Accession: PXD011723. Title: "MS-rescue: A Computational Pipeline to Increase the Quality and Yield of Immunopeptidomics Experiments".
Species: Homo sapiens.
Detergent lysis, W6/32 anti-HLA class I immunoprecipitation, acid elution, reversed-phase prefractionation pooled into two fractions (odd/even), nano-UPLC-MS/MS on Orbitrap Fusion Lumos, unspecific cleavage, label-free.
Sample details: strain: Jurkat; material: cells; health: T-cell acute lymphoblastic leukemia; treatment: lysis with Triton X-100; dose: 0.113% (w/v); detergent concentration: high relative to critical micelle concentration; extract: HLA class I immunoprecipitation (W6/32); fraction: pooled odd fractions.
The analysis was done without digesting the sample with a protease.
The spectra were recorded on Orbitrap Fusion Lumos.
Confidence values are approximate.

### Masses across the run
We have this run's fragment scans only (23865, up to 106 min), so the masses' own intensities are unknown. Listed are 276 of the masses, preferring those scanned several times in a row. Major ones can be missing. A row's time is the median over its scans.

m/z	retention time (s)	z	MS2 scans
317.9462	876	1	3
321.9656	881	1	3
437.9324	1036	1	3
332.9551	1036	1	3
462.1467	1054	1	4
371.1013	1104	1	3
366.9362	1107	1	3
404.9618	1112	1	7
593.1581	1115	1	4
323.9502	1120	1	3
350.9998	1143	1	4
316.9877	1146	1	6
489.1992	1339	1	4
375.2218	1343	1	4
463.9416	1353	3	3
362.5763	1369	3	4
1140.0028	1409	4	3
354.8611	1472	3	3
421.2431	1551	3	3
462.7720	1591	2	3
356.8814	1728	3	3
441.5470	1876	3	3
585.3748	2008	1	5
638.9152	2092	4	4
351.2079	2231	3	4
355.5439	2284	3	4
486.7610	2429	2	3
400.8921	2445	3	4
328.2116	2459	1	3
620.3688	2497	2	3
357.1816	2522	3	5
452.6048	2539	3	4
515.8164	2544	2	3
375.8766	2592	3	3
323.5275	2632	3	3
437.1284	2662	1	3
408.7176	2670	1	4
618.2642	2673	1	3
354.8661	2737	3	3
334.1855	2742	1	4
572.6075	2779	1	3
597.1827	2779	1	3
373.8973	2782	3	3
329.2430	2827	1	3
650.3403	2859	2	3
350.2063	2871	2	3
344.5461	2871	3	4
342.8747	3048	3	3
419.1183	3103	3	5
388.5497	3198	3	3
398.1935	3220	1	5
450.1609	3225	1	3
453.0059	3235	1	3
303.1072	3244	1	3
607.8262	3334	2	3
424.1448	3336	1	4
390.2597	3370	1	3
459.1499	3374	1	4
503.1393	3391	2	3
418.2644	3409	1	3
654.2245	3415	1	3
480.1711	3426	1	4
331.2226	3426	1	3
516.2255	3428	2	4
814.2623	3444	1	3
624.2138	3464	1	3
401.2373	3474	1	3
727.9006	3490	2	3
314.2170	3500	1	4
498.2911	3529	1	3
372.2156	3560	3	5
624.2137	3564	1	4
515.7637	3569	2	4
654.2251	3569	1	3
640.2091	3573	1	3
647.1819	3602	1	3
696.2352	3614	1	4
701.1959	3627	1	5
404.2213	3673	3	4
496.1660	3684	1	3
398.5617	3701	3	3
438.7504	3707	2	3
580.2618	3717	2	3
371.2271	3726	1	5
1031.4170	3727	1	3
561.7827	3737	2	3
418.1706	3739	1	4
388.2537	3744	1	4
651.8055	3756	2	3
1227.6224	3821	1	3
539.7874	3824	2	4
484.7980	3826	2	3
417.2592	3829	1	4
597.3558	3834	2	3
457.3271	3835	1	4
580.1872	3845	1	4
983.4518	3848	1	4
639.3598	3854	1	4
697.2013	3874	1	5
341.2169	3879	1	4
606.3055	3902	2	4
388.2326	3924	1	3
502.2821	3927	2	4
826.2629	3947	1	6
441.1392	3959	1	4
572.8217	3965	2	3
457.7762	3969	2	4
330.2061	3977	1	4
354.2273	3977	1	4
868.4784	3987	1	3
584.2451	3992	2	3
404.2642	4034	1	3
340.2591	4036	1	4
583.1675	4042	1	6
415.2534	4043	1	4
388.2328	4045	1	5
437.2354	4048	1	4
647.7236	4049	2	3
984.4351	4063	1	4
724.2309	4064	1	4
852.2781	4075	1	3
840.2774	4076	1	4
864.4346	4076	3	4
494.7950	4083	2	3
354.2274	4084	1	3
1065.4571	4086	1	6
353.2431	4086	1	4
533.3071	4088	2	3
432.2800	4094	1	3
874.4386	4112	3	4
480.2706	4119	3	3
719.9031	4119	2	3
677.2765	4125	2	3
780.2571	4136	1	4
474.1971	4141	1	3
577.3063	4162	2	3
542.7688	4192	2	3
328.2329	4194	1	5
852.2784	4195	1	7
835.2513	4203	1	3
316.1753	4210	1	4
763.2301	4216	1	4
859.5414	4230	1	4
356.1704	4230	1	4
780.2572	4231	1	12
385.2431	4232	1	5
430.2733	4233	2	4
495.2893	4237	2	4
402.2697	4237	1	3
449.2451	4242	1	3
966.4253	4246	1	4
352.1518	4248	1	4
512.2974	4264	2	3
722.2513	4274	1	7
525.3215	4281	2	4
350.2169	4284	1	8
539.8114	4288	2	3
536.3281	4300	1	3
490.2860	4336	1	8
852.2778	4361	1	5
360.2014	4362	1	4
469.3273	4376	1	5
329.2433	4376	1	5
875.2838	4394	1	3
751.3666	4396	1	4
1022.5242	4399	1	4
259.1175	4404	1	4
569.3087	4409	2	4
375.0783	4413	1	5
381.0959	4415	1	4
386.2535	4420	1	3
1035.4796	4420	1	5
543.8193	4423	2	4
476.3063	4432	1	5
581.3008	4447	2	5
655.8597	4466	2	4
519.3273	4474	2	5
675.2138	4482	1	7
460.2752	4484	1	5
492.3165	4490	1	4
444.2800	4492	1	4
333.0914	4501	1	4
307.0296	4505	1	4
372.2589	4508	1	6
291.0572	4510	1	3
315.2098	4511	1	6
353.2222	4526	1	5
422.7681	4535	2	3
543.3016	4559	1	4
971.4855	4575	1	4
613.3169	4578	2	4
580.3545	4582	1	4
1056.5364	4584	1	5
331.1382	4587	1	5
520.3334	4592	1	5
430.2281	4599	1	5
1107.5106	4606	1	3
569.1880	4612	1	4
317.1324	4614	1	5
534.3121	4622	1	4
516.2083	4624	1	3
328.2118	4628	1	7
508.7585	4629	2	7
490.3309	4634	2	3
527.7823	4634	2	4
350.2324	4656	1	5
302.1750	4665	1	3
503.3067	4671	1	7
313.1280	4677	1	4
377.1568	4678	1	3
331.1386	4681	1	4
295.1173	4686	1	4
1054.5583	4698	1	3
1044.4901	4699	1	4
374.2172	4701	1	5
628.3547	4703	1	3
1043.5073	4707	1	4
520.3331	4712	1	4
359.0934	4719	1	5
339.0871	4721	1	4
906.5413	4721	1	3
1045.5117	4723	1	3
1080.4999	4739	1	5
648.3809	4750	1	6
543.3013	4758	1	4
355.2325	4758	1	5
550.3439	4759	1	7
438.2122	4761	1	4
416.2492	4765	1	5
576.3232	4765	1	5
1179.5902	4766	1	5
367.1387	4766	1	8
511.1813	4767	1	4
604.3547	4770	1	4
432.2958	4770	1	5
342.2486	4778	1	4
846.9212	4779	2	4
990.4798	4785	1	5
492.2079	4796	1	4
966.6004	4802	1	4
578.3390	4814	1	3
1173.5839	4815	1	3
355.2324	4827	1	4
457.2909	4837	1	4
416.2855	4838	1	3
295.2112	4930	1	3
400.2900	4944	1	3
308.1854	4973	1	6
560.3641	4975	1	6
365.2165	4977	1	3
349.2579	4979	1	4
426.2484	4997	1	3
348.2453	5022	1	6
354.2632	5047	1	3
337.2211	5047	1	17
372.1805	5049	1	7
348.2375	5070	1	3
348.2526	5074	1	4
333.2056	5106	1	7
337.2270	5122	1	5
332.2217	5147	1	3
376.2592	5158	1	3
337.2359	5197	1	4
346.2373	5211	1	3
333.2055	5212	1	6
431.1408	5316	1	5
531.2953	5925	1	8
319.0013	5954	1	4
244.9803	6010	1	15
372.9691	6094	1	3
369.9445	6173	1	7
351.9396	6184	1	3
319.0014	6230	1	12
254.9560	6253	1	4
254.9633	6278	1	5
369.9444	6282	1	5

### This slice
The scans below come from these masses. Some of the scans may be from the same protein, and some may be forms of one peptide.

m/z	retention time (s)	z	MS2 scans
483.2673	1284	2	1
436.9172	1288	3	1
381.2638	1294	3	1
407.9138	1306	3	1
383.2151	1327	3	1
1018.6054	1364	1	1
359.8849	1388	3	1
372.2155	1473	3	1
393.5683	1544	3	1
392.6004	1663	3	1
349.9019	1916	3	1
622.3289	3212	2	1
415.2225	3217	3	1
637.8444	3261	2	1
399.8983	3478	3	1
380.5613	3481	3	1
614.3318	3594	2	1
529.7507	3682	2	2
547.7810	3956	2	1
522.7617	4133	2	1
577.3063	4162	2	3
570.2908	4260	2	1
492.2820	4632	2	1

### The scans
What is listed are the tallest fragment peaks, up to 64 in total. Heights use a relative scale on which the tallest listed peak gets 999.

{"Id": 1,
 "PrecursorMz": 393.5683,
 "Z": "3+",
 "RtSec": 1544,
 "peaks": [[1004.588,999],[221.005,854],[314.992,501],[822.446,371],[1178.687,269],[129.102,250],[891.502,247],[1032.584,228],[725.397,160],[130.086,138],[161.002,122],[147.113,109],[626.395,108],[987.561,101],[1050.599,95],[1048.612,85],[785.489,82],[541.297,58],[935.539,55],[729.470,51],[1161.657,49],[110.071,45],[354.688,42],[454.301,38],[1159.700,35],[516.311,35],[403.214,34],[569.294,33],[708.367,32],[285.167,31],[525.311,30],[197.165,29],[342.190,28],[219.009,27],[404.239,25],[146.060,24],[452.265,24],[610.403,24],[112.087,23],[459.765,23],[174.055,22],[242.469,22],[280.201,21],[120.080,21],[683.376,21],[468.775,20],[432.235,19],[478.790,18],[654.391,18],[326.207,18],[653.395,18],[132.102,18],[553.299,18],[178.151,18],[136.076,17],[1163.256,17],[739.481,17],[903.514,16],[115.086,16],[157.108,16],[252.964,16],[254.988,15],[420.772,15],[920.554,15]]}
Assigned peaks: 147.113 [y1+] | 454.301 [y4+] | 610.403 [y5+] | 285.167 [b2+] | 432.235 [b3+] | 569.294 [b4+] | 725.397 [b5+] | 822.446 [b6+] | 1032.584 [b8+] | 129.102 [y1-H2O+] | 130.086 [y1-NH3+] | 708.367 [b5-NH3+] | 354.688 [b5-NH3++] | 403.214 [b6-NH3++] | 404.239 [a3+] | 541.297 [a4+] | 1004.588 [a8+] | 1178.687 [prec+] | 110.071 [imm H] | 112.087 [imm R-NH3] | 120.080 [imm F]
Sequence: RQFHRPPLK (almost certain, 99%)

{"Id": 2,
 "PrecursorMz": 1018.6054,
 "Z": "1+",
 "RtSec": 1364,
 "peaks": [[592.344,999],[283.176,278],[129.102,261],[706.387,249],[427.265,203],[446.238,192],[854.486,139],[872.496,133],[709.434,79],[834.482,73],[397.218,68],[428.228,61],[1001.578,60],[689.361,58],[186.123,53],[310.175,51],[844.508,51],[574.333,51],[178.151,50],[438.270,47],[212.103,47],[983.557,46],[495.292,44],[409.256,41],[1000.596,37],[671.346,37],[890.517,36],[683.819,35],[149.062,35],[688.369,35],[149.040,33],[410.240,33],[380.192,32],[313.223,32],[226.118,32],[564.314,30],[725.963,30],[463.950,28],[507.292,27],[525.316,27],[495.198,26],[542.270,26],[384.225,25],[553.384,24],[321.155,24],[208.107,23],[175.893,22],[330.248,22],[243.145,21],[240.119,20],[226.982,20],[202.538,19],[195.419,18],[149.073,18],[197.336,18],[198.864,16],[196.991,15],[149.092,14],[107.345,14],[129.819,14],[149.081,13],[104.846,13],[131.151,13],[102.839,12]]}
Assigned peaks: 310.175 [y2+] | 438.270 [y3+] | 495.292 [y4+] | 592.344 [y5+] | 706.387 [y6+] | 834.482 [y7+] | 313.223 [b3+] | 427.265 [b4+] | 709.434 [b7+] | 872.496 [b8+] | 129.102 [y1-H2O+] | 689.361 [y6-NH3+] | 409.256 [b4-H2O+] | 410.240 [b4-NH3+] | 507.292 [b5-NH3+] | 564.314 [b6-NH3+] | 854.486 [b8-H2O+] | 1000.596 [prec-H2O+] | 1001.578 [prec-NH3+] | 186.123 [int GK] | 212.103 [int NP] | 243.145 [int KN] | 283.176 [int PGK] | 397.218 [int KNPG] | 446.238 [int PGKY]
Sequence: ALKNPGKYK (almost certain, 99%)

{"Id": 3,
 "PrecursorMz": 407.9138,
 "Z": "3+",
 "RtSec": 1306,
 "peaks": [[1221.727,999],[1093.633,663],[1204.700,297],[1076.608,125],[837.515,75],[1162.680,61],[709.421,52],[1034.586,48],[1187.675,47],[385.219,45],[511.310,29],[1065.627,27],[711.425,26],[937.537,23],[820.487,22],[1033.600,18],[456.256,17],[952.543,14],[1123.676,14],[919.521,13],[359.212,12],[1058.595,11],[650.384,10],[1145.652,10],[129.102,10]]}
Assigned peaks: 511.310 [y4+] | 837.515 [y7+] | 952.543 [y8+] | 1065.627 [y9+] | 385.219 [b3+] | 456.256 [b4+] | 711.425 [b6+] | 919.521 [b8+] | 129.102 [y1-H2O+] | 650.384 [y5-NH3+] | 820.487 [y7-NH3+] | 1058.595 [b9-NH3+] | 1221.727 [prec+]
Sequence: RLDAVRHARK (highly likely, 90%)

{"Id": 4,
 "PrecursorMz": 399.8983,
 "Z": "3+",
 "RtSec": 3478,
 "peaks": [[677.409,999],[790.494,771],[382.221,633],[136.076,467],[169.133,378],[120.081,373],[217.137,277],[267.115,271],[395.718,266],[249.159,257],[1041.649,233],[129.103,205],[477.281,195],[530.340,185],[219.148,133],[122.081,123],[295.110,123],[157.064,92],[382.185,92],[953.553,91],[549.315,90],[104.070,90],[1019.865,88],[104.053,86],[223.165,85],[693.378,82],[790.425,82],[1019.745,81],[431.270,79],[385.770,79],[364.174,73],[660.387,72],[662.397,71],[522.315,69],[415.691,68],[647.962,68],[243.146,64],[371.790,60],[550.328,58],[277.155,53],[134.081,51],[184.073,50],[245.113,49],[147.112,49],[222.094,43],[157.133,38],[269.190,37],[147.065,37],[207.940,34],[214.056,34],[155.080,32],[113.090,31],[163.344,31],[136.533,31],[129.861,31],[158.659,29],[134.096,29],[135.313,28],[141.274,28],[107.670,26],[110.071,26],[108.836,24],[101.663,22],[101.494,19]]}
Assigned peaks: 147.112 [y1+] | 431.270 [y3+] | 530.340 [y4+] | 677.409 [y5+] | 790.494 [y6+] | 953.553 [y7+] | 477.281 [y7++] | 129.103 [y1-H2O+] | 660.387 [y5-NH3+] | 217.137 [a2+] | 249.159 [int YL-CO] | 267.115 [int MY-CO] | 277.155 [int YL] | 295.110 [int MY] | 104.053 [imm M] | 120.081 [imm F] | 136.076 [imm Y]
Sequence: LMYLFVRQK (almost certain, 99%)

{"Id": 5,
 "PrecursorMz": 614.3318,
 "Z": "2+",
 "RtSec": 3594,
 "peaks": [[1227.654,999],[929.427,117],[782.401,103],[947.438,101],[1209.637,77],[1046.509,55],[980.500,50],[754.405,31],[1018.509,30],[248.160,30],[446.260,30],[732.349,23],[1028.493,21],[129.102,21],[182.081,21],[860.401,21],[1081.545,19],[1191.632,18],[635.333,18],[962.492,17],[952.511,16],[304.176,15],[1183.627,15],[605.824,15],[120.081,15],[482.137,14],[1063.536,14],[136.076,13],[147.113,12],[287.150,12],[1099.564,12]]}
Assigned peaks: 147.113 [y1+] | 248.160 [y2+] | 446.260 [y4+] | 635.333 [b5+] | 782.401 [b6+] | 980.500 [b8+] | 1081.545 [b9+] | 129.102 [y1-H2O+] | 962.492 [b8-H2O+] | 1063.536 [b9-H2O+] | 754.405 [a6+] | 952.511 [a8+] | 1227.654 [prec+] | 120.081 [imm F]
Sequence: RMFLSFPTTK (highly likely, 90%)

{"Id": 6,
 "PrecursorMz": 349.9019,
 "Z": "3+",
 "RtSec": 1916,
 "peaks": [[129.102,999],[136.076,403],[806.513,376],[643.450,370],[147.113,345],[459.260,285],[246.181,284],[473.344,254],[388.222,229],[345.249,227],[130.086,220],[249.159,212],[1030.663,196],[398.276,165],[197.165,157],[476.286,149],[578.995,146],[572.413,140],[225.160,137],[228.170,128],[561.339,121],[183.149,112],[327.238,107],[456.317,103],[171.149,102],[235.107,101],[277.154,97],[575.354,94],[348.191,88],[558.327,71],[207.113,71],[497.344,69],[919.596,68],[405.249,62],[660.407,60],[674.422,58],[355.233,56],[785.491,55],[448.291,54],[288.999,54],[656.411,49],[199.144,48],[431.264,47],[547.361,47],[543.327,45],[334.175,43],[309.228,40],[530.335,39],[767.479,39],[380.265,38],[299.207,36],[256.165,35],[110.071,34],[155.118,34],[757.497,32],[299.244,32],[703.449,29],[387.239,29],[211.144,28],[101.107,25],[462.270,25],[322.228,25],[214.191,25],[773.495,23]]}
Assigned peaks: 147.113 [y1+] | 246.181 [y2+] | 345.249 [y3+] | 473.344 [y4+] | 572.413 [y5+] | 643.450 [y6+] | 322.228 [y6++] | 806.513 [y7+] | 919.596 [y8+] | 405.249 [b3+] | 476.286 [b4+] | 575.354 [b5+] | 703.449 [b6+] | 129.102 [y1-H2O+] | 130.086 [y1-NH3+] | 228.170 [y2-H2O+] | 327.238 [y3-H2O+] | 456.317 [y4-NH3+] | 225.160 [b2-NH3+] | 387.239 [b3-H2O+] | 388.222 [b3-NH3+] | 459.260 [b4-NH3+] | 558.327 [b5-NH3+] | 785.491 [b7-NH3+] | 101.107 [a1+] | 214.191 [a2+] | 448.291 [a4+] | 547.361 [a5+] | 171.149 [int VV-CO] | 199.144 [int VV] | 207.113 [int YA-CO] | 235.107 [int YA] | 249.159 [int LY-CO] | 277.154 [int LY] | 299.207 [int AVK] | 334.175 [int YAV] | 348.191 [int LYA] | 398.276 [int AVKV] | 462.270 [int YAVK] | 136.076 [imm Y]
Sequence: KLYAVKVVK (almost certain, 99%)

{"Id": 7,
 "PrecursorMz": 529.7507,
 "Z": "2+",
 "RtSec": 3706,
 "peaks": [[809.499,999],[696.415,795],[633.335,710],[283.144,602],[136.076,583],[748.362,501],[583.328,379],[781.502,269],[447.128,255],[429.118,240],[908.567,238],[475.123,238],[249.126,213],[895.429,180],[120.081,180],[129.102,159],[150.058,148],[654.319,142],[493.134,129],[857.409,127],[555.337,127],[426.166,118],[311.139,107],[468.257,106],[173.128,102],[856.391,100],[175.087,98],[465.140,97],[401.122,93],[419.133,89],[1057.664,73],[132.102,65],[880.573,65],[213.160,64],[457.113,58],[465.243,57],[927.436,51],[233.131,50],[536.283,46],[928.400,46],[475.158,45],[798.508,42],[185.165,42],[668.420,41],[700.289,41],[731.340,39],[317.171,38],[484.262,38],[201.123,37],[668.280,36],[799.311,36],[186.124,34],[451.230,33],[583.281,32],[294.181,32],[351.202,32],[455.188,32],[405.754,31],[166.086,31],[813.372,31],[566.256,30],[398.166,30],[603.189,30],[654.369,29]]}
Assigned peaks: 166.086 [y1+] | 294.181 [y2+] | 351.202 [y3+] | 465.243 [y4+] | 536.283 [y5+] | 633.335 [y6+] | 317.171 [y6++] | 748.362 [y7+] | 895.429 [y8+] | 311.139 [b2+] | 426.166 [b3+] | 731.340 [y7-NH3+] | 283.144 [a2+] | 398.166 [a3+] | 468.257 [int PANGK] | 120.081 [imm F] | 136.076 [imm Y]
Sequence: YFDPANGKF (almost certain, 99%)

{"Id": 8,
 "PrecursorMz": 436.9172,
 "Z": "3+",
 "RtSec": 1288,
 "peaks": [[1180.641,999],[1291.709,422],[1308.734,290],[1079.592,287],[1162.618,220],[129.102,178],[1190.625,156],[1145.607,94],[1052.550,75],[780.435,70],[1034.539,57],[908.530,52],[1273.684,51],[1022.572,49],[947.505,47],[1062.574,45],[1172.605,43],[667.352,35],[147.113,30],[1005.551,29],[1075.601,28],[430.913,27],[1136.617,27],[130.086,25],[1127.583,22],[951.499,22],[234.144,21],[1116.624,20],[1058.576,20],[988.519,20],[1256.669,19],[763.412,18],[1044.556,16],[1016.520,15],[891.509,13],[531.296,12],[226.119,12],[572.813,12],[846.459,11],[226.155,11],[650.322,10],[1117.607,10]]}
Assigned peaks: 147.113 [y1+] | 234.144 [y2+] | 667.352 [y5+] | 780.435 [y6+] | 908.530 [y7+] | 1022.572 [y8+] | 1079.592 [y9+] | 1180.641 [y10+] | 1075.601 [b9+] | 129.102 [y1-H2O+] | 130.086 [y1-NH3+] | 650.322 [y5-NH3+] | 763.412 [y6-NH3+] | 891.509 [y7-NH3+] | 1005.551 [y8-NH3+] | 1062.574 [y9-NH3+] | 531.296 [y9-H2O++] | 1058.576 [b9-NH3+] | 1145.607 [b10-NH3+] | 572.813 [b10-H2O++] | 430.913 [prec-H2O+++] | 1308.734 [prec+]
Sequence: KTGNKIRYNSK (almost certain, 99%)

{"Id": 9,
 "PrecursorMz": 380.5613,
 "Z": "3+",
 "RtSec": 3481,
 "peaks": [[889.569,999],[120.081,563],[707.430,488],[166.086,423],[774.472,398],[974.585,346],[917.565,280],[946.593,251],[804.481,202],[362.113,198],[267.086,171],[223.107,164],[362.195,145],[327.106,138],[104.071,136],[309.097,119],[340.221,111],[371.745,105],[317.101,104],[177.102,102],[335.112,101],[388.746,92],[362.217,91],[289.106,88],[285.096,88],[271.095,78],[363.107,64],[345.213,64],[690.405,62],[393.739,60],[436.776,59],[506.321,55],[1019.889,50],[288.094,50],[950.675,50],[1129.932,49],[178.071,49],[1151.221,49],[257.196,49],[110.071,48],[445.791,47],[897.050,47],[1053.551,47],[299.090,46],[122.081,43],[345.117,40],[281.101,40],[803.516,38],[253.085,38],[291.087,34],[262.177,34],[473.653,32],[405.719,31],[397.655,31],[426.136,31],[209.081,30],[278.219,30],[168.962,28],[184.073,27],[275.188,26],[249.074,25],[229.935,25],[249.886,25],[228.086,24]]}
Assigned peaks: 166.086 [y1+] | 223.107 [y2+] | 262.177 [b4++] | 707.430 [b6+] | 804.481 [b7+] | 917.565 [b8+] | 974.585 [b9+] | 506.321 [b4-NH3+] | 690.405 [b6-NH3+] | 345.213 [b6-H2O++] | 393.739 [b7-H2O++] | 889.569 [a8+] | 946.593 [a9+] | 120.081 [imm F]
Sequence: RPRIPSPIGF (highly likely, 90%)

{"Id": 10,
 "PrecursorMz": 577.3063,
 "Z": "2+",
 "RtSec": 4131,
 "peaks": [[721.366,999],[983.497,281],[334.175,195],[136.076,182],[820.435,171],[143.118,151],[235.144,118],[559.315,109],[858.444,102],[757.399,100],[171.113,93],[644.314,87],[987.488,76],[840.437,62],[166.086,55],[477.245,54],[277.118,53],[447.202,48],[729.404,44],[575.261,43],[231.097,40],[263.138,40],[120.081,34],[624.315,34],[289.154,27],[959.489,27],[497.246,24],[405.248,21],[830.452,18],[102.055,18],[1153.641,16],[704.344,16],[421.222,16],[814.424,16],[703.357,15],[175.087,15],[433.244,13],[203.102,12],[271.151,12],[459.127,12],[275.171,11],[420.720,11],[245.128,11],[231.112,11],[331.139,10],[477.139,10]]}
Assigned peaks: 166.086 [y1+] | 263.138 [y2+] | 433.244 [b4+] | 721.366 [b6+] | 245.128 [y2-H2O+] | 231.112 [b2-H2O+] | 703.357 [b6-H2O+] | 704.344 [b6-NH3+] | 405.248 [a4+] | 120.081 [imm F]
Sequence: TFLAKC(+57.02)LGPF (highly likely, 90%)

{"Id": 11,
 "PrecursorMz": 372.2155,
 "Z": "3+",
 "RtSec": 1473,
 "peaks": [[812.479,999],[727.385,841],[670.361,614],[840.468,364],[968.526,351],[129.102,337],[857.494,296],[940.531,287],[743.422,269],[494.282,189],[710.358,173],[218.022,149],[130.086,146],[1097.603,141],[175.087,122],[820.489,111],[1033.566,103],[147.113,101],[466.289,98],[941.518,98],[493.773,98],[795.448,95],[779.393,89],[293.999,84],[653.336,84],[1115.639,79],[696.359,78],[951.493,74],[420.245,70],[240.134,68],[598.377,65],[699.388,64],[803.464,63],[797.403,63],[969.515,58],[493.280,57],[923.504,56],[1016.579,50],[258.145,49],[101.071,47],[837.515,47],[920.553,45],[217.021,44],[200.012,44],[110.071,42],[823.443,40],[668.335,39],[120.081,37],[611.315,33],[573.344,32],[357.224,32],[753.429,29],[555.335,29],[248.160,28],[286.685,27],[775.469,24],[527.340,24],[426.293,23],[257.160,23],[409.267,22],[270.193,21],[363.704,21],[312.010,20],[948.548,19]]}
Assigned peaks: 147.113 [y1+] | 270.193 [b2+] | 426.293 [b3+] | 555.335 [b4+] | 670.361 [b5+] | 727.385 [b6+] | 840.468 [b7+] | 968.526 [b8+] | 129.102 [y1-H2O+] | 130.086 [y1-NH3+] | 257.160 [y2-H2O+] | 258.145 [y2-NH3+] | 409.267 [b3-NH3+] | 653.336 [b5-NH3+] | 710.358 [b6-NH3+] | 823.443 [b7-NH3+] | 951.493 [b8-NH3+] | 527.340 [a4+] | 699.388 [a6+] | 940.531 [a8+] | 101.071 [imm Q]
Sequence: RLREDGIQK (almost certain, 99%)

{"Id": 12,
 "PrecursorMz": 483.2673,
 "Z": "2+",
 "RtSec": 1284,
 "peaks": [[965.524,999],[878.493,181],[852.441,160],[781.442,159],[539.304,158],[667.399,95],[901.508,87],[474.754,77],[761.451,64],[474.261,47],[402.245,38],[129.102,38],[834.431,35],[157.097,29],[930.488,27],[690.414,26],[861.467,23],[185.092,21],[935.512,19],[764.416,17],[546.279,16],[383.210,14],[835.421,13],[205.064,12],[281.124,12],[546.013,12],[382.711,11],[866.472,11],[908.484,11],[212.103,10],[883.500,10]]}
Assigned peaks: 402.245 [y3+] | 539.304 [y4+] | 667.399 [y5+] | 781.442 [y6+] | 878.493 [y7+] | 185.092 [b2+] | 834.431 [b7+] | 764.416 [y6-NH3+] | 382.711 [y6-NH3++] | 861.467 [y7-NH3+] | 281.124 [b3-H2O+] | 546.279 [b5-H2O+] | 157.097 [a2+] | 474.261 [prec-H2O++] | 474.754 [prec-NH3++] | 965.524 [prec+]
Sequence: SPNKHNRL (almost certain, 99%)

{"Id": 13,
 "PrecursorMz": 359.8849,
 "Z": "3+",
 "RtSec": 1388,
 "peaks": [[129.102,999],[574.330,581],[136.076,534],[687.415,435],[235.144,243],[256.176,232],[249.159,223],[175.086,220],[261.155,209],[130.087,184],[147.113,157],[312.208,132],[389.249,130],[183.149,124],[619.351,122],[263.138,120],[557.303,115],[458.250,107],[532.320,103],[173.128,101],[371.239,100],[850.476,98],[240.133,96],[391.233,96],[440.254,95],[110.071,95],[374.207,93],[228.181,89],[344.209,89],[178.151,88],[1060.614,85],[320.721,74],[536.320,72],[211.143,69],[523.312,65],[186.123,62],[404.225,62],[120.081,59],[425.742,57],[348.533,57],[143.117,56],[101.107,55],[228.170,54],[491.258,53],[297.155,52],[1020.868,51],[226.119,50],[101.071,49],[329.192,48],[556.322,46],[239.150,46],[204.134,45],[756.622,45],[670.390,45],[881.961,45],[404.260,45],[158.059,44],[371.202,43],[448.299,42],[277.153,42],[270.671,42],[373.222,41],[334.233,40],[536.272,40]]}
Assigned peaks: 147.113 [y1+] | 204.134 [y2+] | 261.155 [y3+] | 389.249 [y4+] | 574.330 [y6+] | 687.415 [y7+] | 344.209 [y7++] | 850.476 [y8+] | 425.742 [y8++] | 228.170 [b2+] | 391.233 [b3+] | 129.102 [y1-H2O+] | 130.087 [y1-NH3+] | 186.123 [y2-H2O+] | 371.239 [y4-H2O+] | 557.303 [y6-NH3+] | 670.390 [y7-NH3+] | 211.143 [b2-NH3+] | 373.222 [b3-H2O+] | 374.207 [b3-NH3+] | 101.107 [a1+] | 371.202 [int GQKG] | 101.071 [imm Q] | 136.076 [imm Y]
Sequence: KVYLGQKGGK (almost certain, 99%)

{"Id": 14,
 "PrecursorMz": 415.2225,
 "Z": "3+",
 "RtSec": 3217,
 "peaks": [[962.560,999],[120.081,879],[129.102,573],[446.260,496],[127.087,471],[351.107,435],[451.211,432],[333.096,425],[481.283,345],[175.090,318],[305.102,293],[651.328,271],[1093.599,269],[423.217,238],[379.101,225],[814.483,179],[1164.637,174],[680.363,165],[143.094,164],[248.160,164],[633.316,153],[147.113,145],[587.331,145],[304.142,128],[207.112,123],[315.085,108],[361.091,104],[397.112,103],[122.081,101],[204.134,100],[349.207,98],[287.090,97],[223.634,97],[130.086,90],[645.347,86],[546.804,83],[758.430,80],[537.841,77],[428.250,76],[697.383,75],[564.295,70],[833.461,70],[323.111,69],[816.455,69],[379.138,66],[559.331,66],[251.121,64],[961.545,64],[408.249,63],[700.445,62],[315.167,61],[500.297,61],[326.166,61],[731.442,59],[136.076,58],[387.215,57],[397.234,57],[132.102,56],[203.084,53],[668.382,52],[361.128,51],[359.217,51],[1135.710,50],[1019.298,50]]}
Compared with scan 5, this peptide measures about 16.00 Da heavier. The peaks in common include scan 5's y1+, y2+ and y4+. Moved by the same mass: that scan's b5+ to 651.328.
Assigned peaks: 147.113 [y1+] | 248.160 [y2+] | 349.207 [y3+] | 446.260 [y4+] | 223.634 [y4++] | 680.363 [y6+] | 304.142 [b2+] | 451.211 [b3+] | 564.295 [b4+] | 651.328 [b5+] | 326.166 [b5++] | 129.102 [y1-H2O+] | 130.086 [y1-NH3+] | 428.250 [y4-H2O+] | 387.215 [b3-CH4SO+] | 500.297 [b4-CH4SO+] | 587.331 [b5-CH4SO+] | 633.316 [b5-H2O+] | 423.217 [a3+] | 120.081 [imm F]
Sequence: RM(+15.99)FLSFPTTK (almost certain, 99%)

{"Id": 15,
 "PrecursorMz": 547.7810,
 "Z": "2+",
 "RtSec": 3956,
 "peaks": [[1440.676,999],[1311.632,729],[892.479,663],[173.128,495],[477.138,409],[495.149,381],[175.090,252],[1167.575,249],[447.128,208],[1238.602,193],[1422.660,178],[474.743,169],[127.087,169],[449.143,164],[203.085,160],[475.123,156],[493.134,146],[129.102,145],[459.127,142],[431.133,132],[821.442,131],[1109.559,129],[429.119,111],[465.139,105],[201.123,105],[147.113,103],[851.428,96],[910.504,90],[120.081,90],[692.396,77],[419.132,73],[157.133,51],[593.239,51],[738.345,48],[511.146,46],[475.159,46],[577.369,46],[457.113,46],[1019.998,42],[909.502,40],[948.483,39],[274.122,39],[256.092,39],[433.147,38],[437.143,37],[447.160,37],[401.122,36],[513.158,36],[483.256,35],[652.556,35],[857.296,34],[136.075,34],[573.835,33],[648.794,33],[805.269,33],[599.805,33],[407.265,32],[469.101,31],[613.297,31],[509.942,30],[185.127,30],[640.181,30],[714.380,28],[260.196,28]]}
Assigned peaks: 147.113 [y1+] | 407.265 [y3+] | 577.369 [y5+] | 692.396 [y6+] | 821.442 [y7+] | 892.479 [y8+] | 203.085 [b2+] | 274.122 [b3+] | 129.102 [y1-H2O+] | 175.090 [a2+] | 120.081 [imm F]
Sequence: AMAEDGLLFK (almost certain, 98%)

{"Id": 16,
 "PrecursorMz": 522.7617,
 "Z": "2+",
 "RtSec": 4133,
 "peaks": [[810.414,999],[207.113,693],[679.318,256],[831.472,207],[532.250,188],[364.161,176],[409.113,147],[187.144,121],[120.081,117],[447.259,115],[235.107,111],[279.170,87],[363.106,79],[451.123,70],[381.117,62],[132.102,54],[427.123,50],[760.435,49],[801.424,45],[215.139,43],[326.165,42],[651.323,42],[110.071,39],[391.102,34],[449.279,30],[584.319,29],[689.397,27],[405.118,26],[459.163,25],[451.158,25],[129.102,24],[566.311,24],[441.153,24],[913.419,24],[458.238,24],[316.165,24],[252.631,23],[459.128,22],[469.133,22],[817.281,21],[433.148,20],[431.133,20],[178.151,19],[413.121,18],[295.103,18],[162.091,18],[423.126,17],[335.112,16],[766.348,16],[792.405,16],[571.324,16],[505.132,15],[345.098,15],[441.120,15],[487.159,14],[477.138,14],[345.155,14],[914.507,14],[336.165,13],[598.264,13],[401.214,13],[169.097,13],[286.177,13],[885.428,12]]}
Assigned peaks: 132.102 [y1+] | 279.170 [y2+] | 447.259 [y4+] | 584.319 [y5+] | 810.414 [y7+] | 235.107 [b2+] | 598.264 [b5+] | 766.348 [b7+] | 913.419 [b8+] | 792.405 [y7-H2O+] | 207.113 [a2+] | 885.428 [a8+] | 169.097 [int PA] | 316.165 [int PAF] | 364.161 [int PEH] | 532.250 [int PEHPA] | 679.318 [int PEHPAF] | 110.071 [imm H] | 120.081 [imm F]
Sequence: SFPEHPAFL (almost certain, 99%)

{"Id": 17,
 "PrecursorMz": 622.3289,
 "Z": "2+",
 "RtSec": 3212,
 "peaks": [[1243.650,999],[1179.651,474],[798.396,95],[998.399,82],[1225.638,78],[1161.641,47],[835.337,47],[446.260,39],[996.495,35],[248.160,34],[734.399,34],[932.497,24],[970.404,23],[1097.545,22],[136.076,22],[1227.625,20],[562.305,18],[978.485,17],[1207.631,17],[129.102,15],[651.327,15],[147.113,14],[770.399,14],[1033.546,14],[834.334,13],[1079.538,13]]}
The same neutral mass as scan 14, in a different charge state and at about the same time. Shared peaks include that scan's b5+, y1+, y2+ and y4+.
Assigned peaks: 147.113 [y1+] | 248.160 [y2+] | 446.260 [y4+] | 651.327 [b5+] | 798.396 [b6+] | 996.495 [b8+] | 1097.545 [b9+] | 129.102 [y1-H2O+] | 734.399 [b6-CH4SO+] | 932.497 [b8-CH4SO+] | 978.485 [b8-H2O+] | 1033.546 [b9-CH4SO+] | 1079.538 [b9-H2O+] | 770.399 [a6+] | 1243.650 [prec+]
Sequence: RM(+15.99)FLSFPTTK (highly likely, 90%)

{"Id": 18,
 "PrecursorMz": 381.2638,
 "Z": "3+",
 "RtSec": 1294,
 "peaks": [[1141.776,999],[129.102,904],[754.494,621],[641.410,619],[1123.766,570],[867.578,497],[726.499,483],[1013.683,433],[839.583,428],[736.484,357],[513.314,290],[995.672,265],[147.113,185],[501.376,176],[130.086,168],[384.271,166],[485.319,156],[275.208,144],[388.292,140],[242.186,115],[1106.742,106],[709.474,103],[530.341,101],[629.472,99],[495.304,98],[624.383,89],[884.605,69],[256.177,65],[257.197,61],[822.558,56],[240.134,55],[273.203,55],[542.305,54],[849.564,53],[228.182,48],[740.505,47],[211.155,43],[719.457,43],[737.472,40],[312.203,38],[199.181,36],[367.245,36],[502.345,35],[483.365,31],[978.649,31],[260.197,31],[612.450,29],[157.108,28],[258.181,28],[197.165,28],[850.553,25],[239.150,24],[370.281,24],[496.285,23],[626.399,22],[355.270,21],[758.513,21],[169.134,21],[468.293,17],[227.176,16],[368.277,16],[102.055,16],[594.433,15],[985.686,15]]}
Assigned peaks: 147.113 [y1+] | 275.208 [y2+] | 388.292 [y3+] | 501.376 [y4+] | 629.472 [y5+] | 758.513 [y6+] | 985.686 [y8+] | 256.177 [b2+] | 384.271 [b3+] | 513.314 [b4+] | 641.410 [b5+] | 754.494 [b6+] | 867.578 [b7+] | 995.672 [b8+] | 129.102 [y1-H2O+] | 130.086 [y1-NH3+] | 257.197 [y2-H2O+] | 258.181 [y2-NH3+] | 370.281 [y3-H2O+] | 483.365 [y4-H2O+] | 612.450 [y5-NH3+] | 740.505 [y6-H2O+] | 239.150 [b2-NH3+] | 367.245 [b3-NH3+] | 495.304 [b4-H2O+] | 496.285 [b4-NH3+] | 624.383 [b5-NH3+] | 312.203 [b5-H2O++] | 736.484 [b6-H2O+] | 737.472 [b6-NH3+] | 849.564 [b7-H2O+] | 850.553 [b7-NH3+] | 978.649 [b8-NH3+] | 228.182 [a2+] | 485.319 [a4+] | 726.499 [a6+] | 839.583 [a7+] | 1141.776 [prec+] | 199.181 [int II-CO] | 227.176 [int II] | 242.186 [int KI] | 355.270 [int KII] | 102.055 [imm E]
Sequence: RVKEKIIKK (almost certain, 99%)

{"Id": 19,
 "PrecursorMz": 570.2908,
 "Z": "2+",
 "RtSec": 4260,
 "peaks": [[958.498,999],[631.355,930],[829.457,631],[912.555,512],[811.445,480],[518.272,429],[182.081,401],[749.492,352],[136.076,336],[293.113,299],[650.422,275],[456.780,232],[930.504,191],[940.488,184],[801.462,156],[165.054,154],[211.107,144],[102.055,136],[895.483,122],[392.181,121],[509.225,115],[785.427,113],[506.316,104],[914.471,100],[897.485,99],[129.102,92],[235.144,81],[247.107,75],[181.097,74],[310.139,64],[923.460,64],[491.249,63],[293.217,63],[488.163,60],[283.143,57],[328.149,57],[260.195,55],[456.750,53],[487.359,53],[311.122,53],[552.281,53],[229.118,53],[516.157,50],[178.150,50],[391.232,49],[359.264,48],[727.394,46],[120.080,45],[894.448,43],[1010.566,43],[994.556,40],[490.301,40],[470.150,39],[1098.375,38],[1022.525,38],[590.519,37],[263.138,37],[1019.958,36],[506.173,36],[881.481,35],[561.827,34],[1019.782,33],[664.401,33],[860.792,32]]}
Assigned peaks: 182.081 [y1+] | 311.122 [y2+] | 509.225 [y4+] | 518.272 [b4+] | 631.355 [b5+] | 829.457 [b7+] | 958.498 [b8+] | 293.113 [y2-H2O+] | 811.445 [b7-H2O+] | 940.488 [b8-H2O+] | 801.462 [a7+] | 930.504 [a8+] | 229.118 [int DL] | 310.139 [int PTE-H2O] | 328.149 [int PTE] | 102.055 [imm E] | 120.080 [imm F] | 136.076 [imm Y]
Sequence: VRFDLPTEY (almost certain, 99%)

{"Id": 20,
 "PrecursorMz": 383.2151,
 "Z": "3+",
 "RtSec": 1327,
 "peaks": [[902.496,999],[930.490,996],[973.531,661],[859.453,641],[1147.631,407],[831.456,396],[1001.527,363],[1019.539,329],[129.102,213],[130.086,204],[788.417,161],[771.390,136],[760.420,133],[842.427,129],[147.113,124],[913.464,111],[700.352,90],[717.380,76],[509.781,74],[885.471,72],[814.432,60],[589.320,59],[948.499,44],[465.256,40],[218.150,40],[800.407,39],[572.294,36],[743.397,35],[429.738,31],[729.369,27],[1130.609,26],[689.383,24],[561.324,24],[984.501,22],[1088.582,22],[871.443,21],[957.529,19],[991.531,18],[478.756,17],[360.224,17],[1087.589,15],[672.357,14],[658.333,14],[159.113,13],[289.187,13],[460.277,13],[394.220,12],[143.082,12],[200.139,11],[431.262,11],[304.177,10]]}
Assigned peaks: 147.113 [y1+] | 218.150 [y2+] | 289.187 [y3+] | 360.224 [y4+] | 431.262 [y5+] | 991.531 [y9+] | 304.177 [b2+] | 460.277 [b3+] | 589.320 [b4+] | 717.380 [b5+] | 788.417 [b6+] | 859.453 [b7+] | 930.490 [b8+] | 1001.527 [b9+] | 129.102 [y1-H2O+] | 130.086 [y1-NH3+] | 200.139 [y2-H2O+] | 572.294 [b4-NH3+] | 700.352 [b5-NH3+] | 771.390 [b6-NH3+] | 842.427 [b7-NH3+] | 913.464 [b8-NH3+] | 984.501 [b9-NH3+] | 561.324 [a4+] | 689.383 [a5+] | 760.420 [a6+] | 831.456 [a7+] | 902.496 [a8+] | 973.531 [a9+] | 1147.631 [prec+] | 143.082 [int AA]
Sequence: RFREQAAAAK (almost certain, 99%)

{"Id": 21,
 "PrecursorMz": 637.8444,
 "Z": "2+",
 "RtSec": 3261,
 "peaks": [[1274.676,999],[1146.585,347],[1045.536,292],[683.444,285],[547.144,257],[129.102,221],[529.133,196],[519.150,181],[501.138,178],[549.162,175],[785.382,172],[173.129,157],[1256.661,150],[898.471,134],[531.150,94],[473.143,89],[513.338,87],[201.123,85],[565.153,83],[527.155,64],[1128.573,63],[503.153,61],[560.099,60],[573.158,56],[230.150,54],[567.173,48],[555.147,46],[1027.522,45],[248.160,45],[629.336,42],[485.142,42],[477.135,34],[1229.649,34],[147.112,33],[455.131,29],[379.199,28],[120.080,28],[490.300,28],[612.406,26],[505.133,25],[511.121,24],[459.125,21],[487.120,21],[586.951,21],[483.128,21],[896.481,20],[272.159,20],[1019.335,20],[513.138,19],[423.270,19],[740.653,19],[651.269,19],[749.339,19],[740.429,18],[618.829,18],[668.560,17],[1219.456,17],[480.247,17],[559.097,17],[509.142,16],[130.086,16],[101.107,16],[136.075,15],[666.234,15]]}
Assigned peaks: 147.112 [y1+] | 248.160 [y2+] | 379.199 [y3+] | 480.247 [y4+] | 785.382 [y7+] | 898.471 [y8+] | 1045.536 [y9+] | 1146.585 [y10+] | 230.150 [b2+] | 490.300 [b4+] | 896.481 [b8+] | 1027.522 [b9+] | 1128.573 [b10+] | 129.102 [y1-H2O+] | 130.086 [y1-NH3+] | 101.107 [a1+] | 629.336 [prec-NH3++] | 1274.676 [prec+] | 120.080 [imm F]
Sequence: KTFLFSATMTK (almost certain, 99%)

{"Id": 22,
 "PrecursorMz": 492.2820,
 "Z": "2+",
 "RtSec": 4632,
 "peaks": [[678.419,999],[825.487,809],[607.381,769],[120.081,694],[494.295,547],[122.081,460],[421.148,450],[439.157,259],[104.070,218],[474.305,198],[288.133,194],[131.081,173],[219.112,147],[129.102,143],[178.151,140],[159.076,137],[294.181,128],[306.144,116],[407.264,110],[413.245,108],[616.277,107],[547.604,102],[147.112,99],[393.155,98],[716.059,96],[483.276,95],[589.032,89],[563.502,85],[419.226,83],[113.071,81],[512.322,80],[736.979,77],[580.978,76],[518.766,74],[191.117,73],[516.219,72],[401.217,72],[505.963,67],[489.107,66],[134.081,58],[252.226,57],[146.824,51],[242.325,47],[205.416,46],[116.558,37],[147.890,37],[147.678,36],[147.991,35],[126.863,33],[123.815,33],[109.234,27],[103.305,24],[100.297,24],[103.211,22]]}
Assigned peaks: 147.112 [y1+] | 294.181 [y2+] | 407.264 [y3+] | 494.295 [y4+] | 607.381 [y5+] | 678.419 [y6+] | 825.487 [y7+] | 413.245 [y7++] | 159.076 [b2+] | 306.144 [b3+] | 129.102 [y1-H2O+] | 288.133 [b3-H2O+] | 131.081 [a2+] | 483.276 [prec-H2O++] | 191.117 [int FA-CO] | 219.112 [int FA] | 419.226 [int FAIS] | 120.081 [imm F]
Sequence: GTFAISLFK (almost certain, 99%)

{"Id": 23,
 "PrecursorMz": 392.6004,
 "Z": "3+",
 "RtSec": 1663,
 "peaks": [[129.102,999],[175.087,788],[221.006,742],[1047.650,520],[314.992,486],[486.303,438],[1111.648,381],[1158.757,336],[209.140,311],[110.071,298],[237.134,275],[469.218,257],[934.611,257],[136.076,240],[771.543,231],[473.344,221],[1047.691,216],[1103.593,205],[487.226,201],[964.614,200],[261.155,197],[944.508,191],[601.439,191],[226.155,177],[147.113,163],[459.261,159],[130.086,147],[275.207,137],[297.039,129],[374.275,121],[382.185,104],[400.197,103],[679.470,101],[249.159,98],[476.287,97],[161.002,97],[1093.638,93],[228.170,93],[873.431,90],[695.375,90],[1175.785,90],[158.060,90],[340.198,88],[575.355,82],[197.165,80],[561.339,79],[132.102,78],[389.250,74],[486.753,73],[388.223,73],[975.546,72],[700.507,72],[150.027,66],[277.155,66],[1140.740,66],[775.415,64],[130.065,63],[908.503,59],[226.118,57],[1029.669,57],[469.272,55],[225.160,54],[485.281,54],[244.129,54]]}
Against scan 6, this peptide measures about 128.10 Da heavier. The peaks in common include that scan's b4+, b5+ and y1+. Moved by the same mass: scan 6's y2+ to 374.275 (y3+ here), y3+ to 473.344 (y4+ here), y4+ to 601.439 (y5+ here), y5+ to 700.507 (y6+ here), y6+ to 771.543 (y7+ here).
Assigned peaks: 147.113 [y1+] | 275.207 [y2+] | 374.275 [y3+] | 473.344 [y4+] | 601.439 [y5+] | 700.507 [y6+] | 771.543 [y7+] | 934.611 [y8+] | 1047.691 [y9+] | 476.287 [b4+] | 575.355 [b5+] | 129.102 [y1-H2O+] | 130.086 [y1-NH3+] | 225.160 [b2-NH3+] | 388.223 [b3-NH3+] | 459.261 [b4-NH3+] | 1175.785 [prec+] | 136.076 [imm Y]
Sequence: KLYAVKVVKK (almost certain, 99%)

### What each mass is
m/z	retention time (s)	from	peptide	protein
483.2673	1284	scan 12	SPNKHNRL	EEF2
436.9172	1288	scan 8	KTGNKIRYNSK	RPL39 (or a close relative)
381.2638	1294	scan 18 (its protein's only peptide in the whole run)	RVKEKIIKK	IFT122 (rests on one peptide)
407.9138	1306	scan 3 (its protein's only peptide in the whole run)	RLDAVRHARK	MAEA (rests on one peptide)
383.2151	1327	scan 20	RFREQAAAAK	RCSD1
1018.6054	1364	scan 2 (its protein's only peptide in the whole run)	ALKNPGKYK	ESD (rests on one peptide)
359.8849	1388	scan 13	KVYLGQKGGK	MASTL
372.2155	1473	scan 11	RLREDGIQK	AIP
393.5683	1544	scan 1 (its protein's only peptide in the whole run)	RQFHRPPLK	TAF1L (or a close relative) (rests on one peptide)
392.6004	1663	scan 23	KLYAVKVVKK	MASTL
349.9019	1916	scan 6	KLYAVKVVK	MASTL
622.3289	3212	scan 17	RM(+15.99)FLSFPTTK	HBA1 (or a close relative)
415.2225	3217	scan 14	RM(+15.99)FLSFPTTK	HBA1 (or a close relative)
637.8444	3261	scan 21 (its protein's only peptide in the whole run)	KTFLFSATMTK	DDX47 (rests on one peptide)
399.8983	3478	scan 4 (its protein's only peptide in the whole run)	LMYLFVRQK	ALOX5AP (rests on one peptide)
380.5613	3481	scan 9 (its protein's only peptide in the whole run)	RPRIPSPIGF	EIF4ENIF1 (rests on one peptide)
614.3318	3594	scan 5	RMFLSFPTTK	HBA1 (or a close relative)
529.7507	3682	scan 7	YFDPANGKF	EEF2
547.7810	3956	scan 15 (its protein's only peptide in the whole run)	AMAEDGLLFK	SLC7A1 (or a close relative) (rests on one peptide)
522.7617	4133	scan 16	SFPEHPAFL	RTN3
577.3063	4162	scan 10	TFLAKC(+57.02)LGPF	AGL
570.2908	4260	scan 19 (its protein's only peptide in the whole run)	VRFDLPTEY	DICER1 (rests on one peptide)
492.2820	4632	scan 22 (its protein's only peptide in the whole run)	GTFAISLFK	SERPINB8 (rests on one peptide)

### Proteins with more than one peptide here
- Scans 6, 13 and 23: 3 peptides of Serine/threonine-protein kinase greatwall (MASTL, Q96GX5). These scans cover residues 48-66 of its 879 residues.
- Scans 7 and 12: 2 peptides of Elongation factor 2 (EEF2, P13639). These scans cover residues 265-273 and 595-602 of its 858 residues.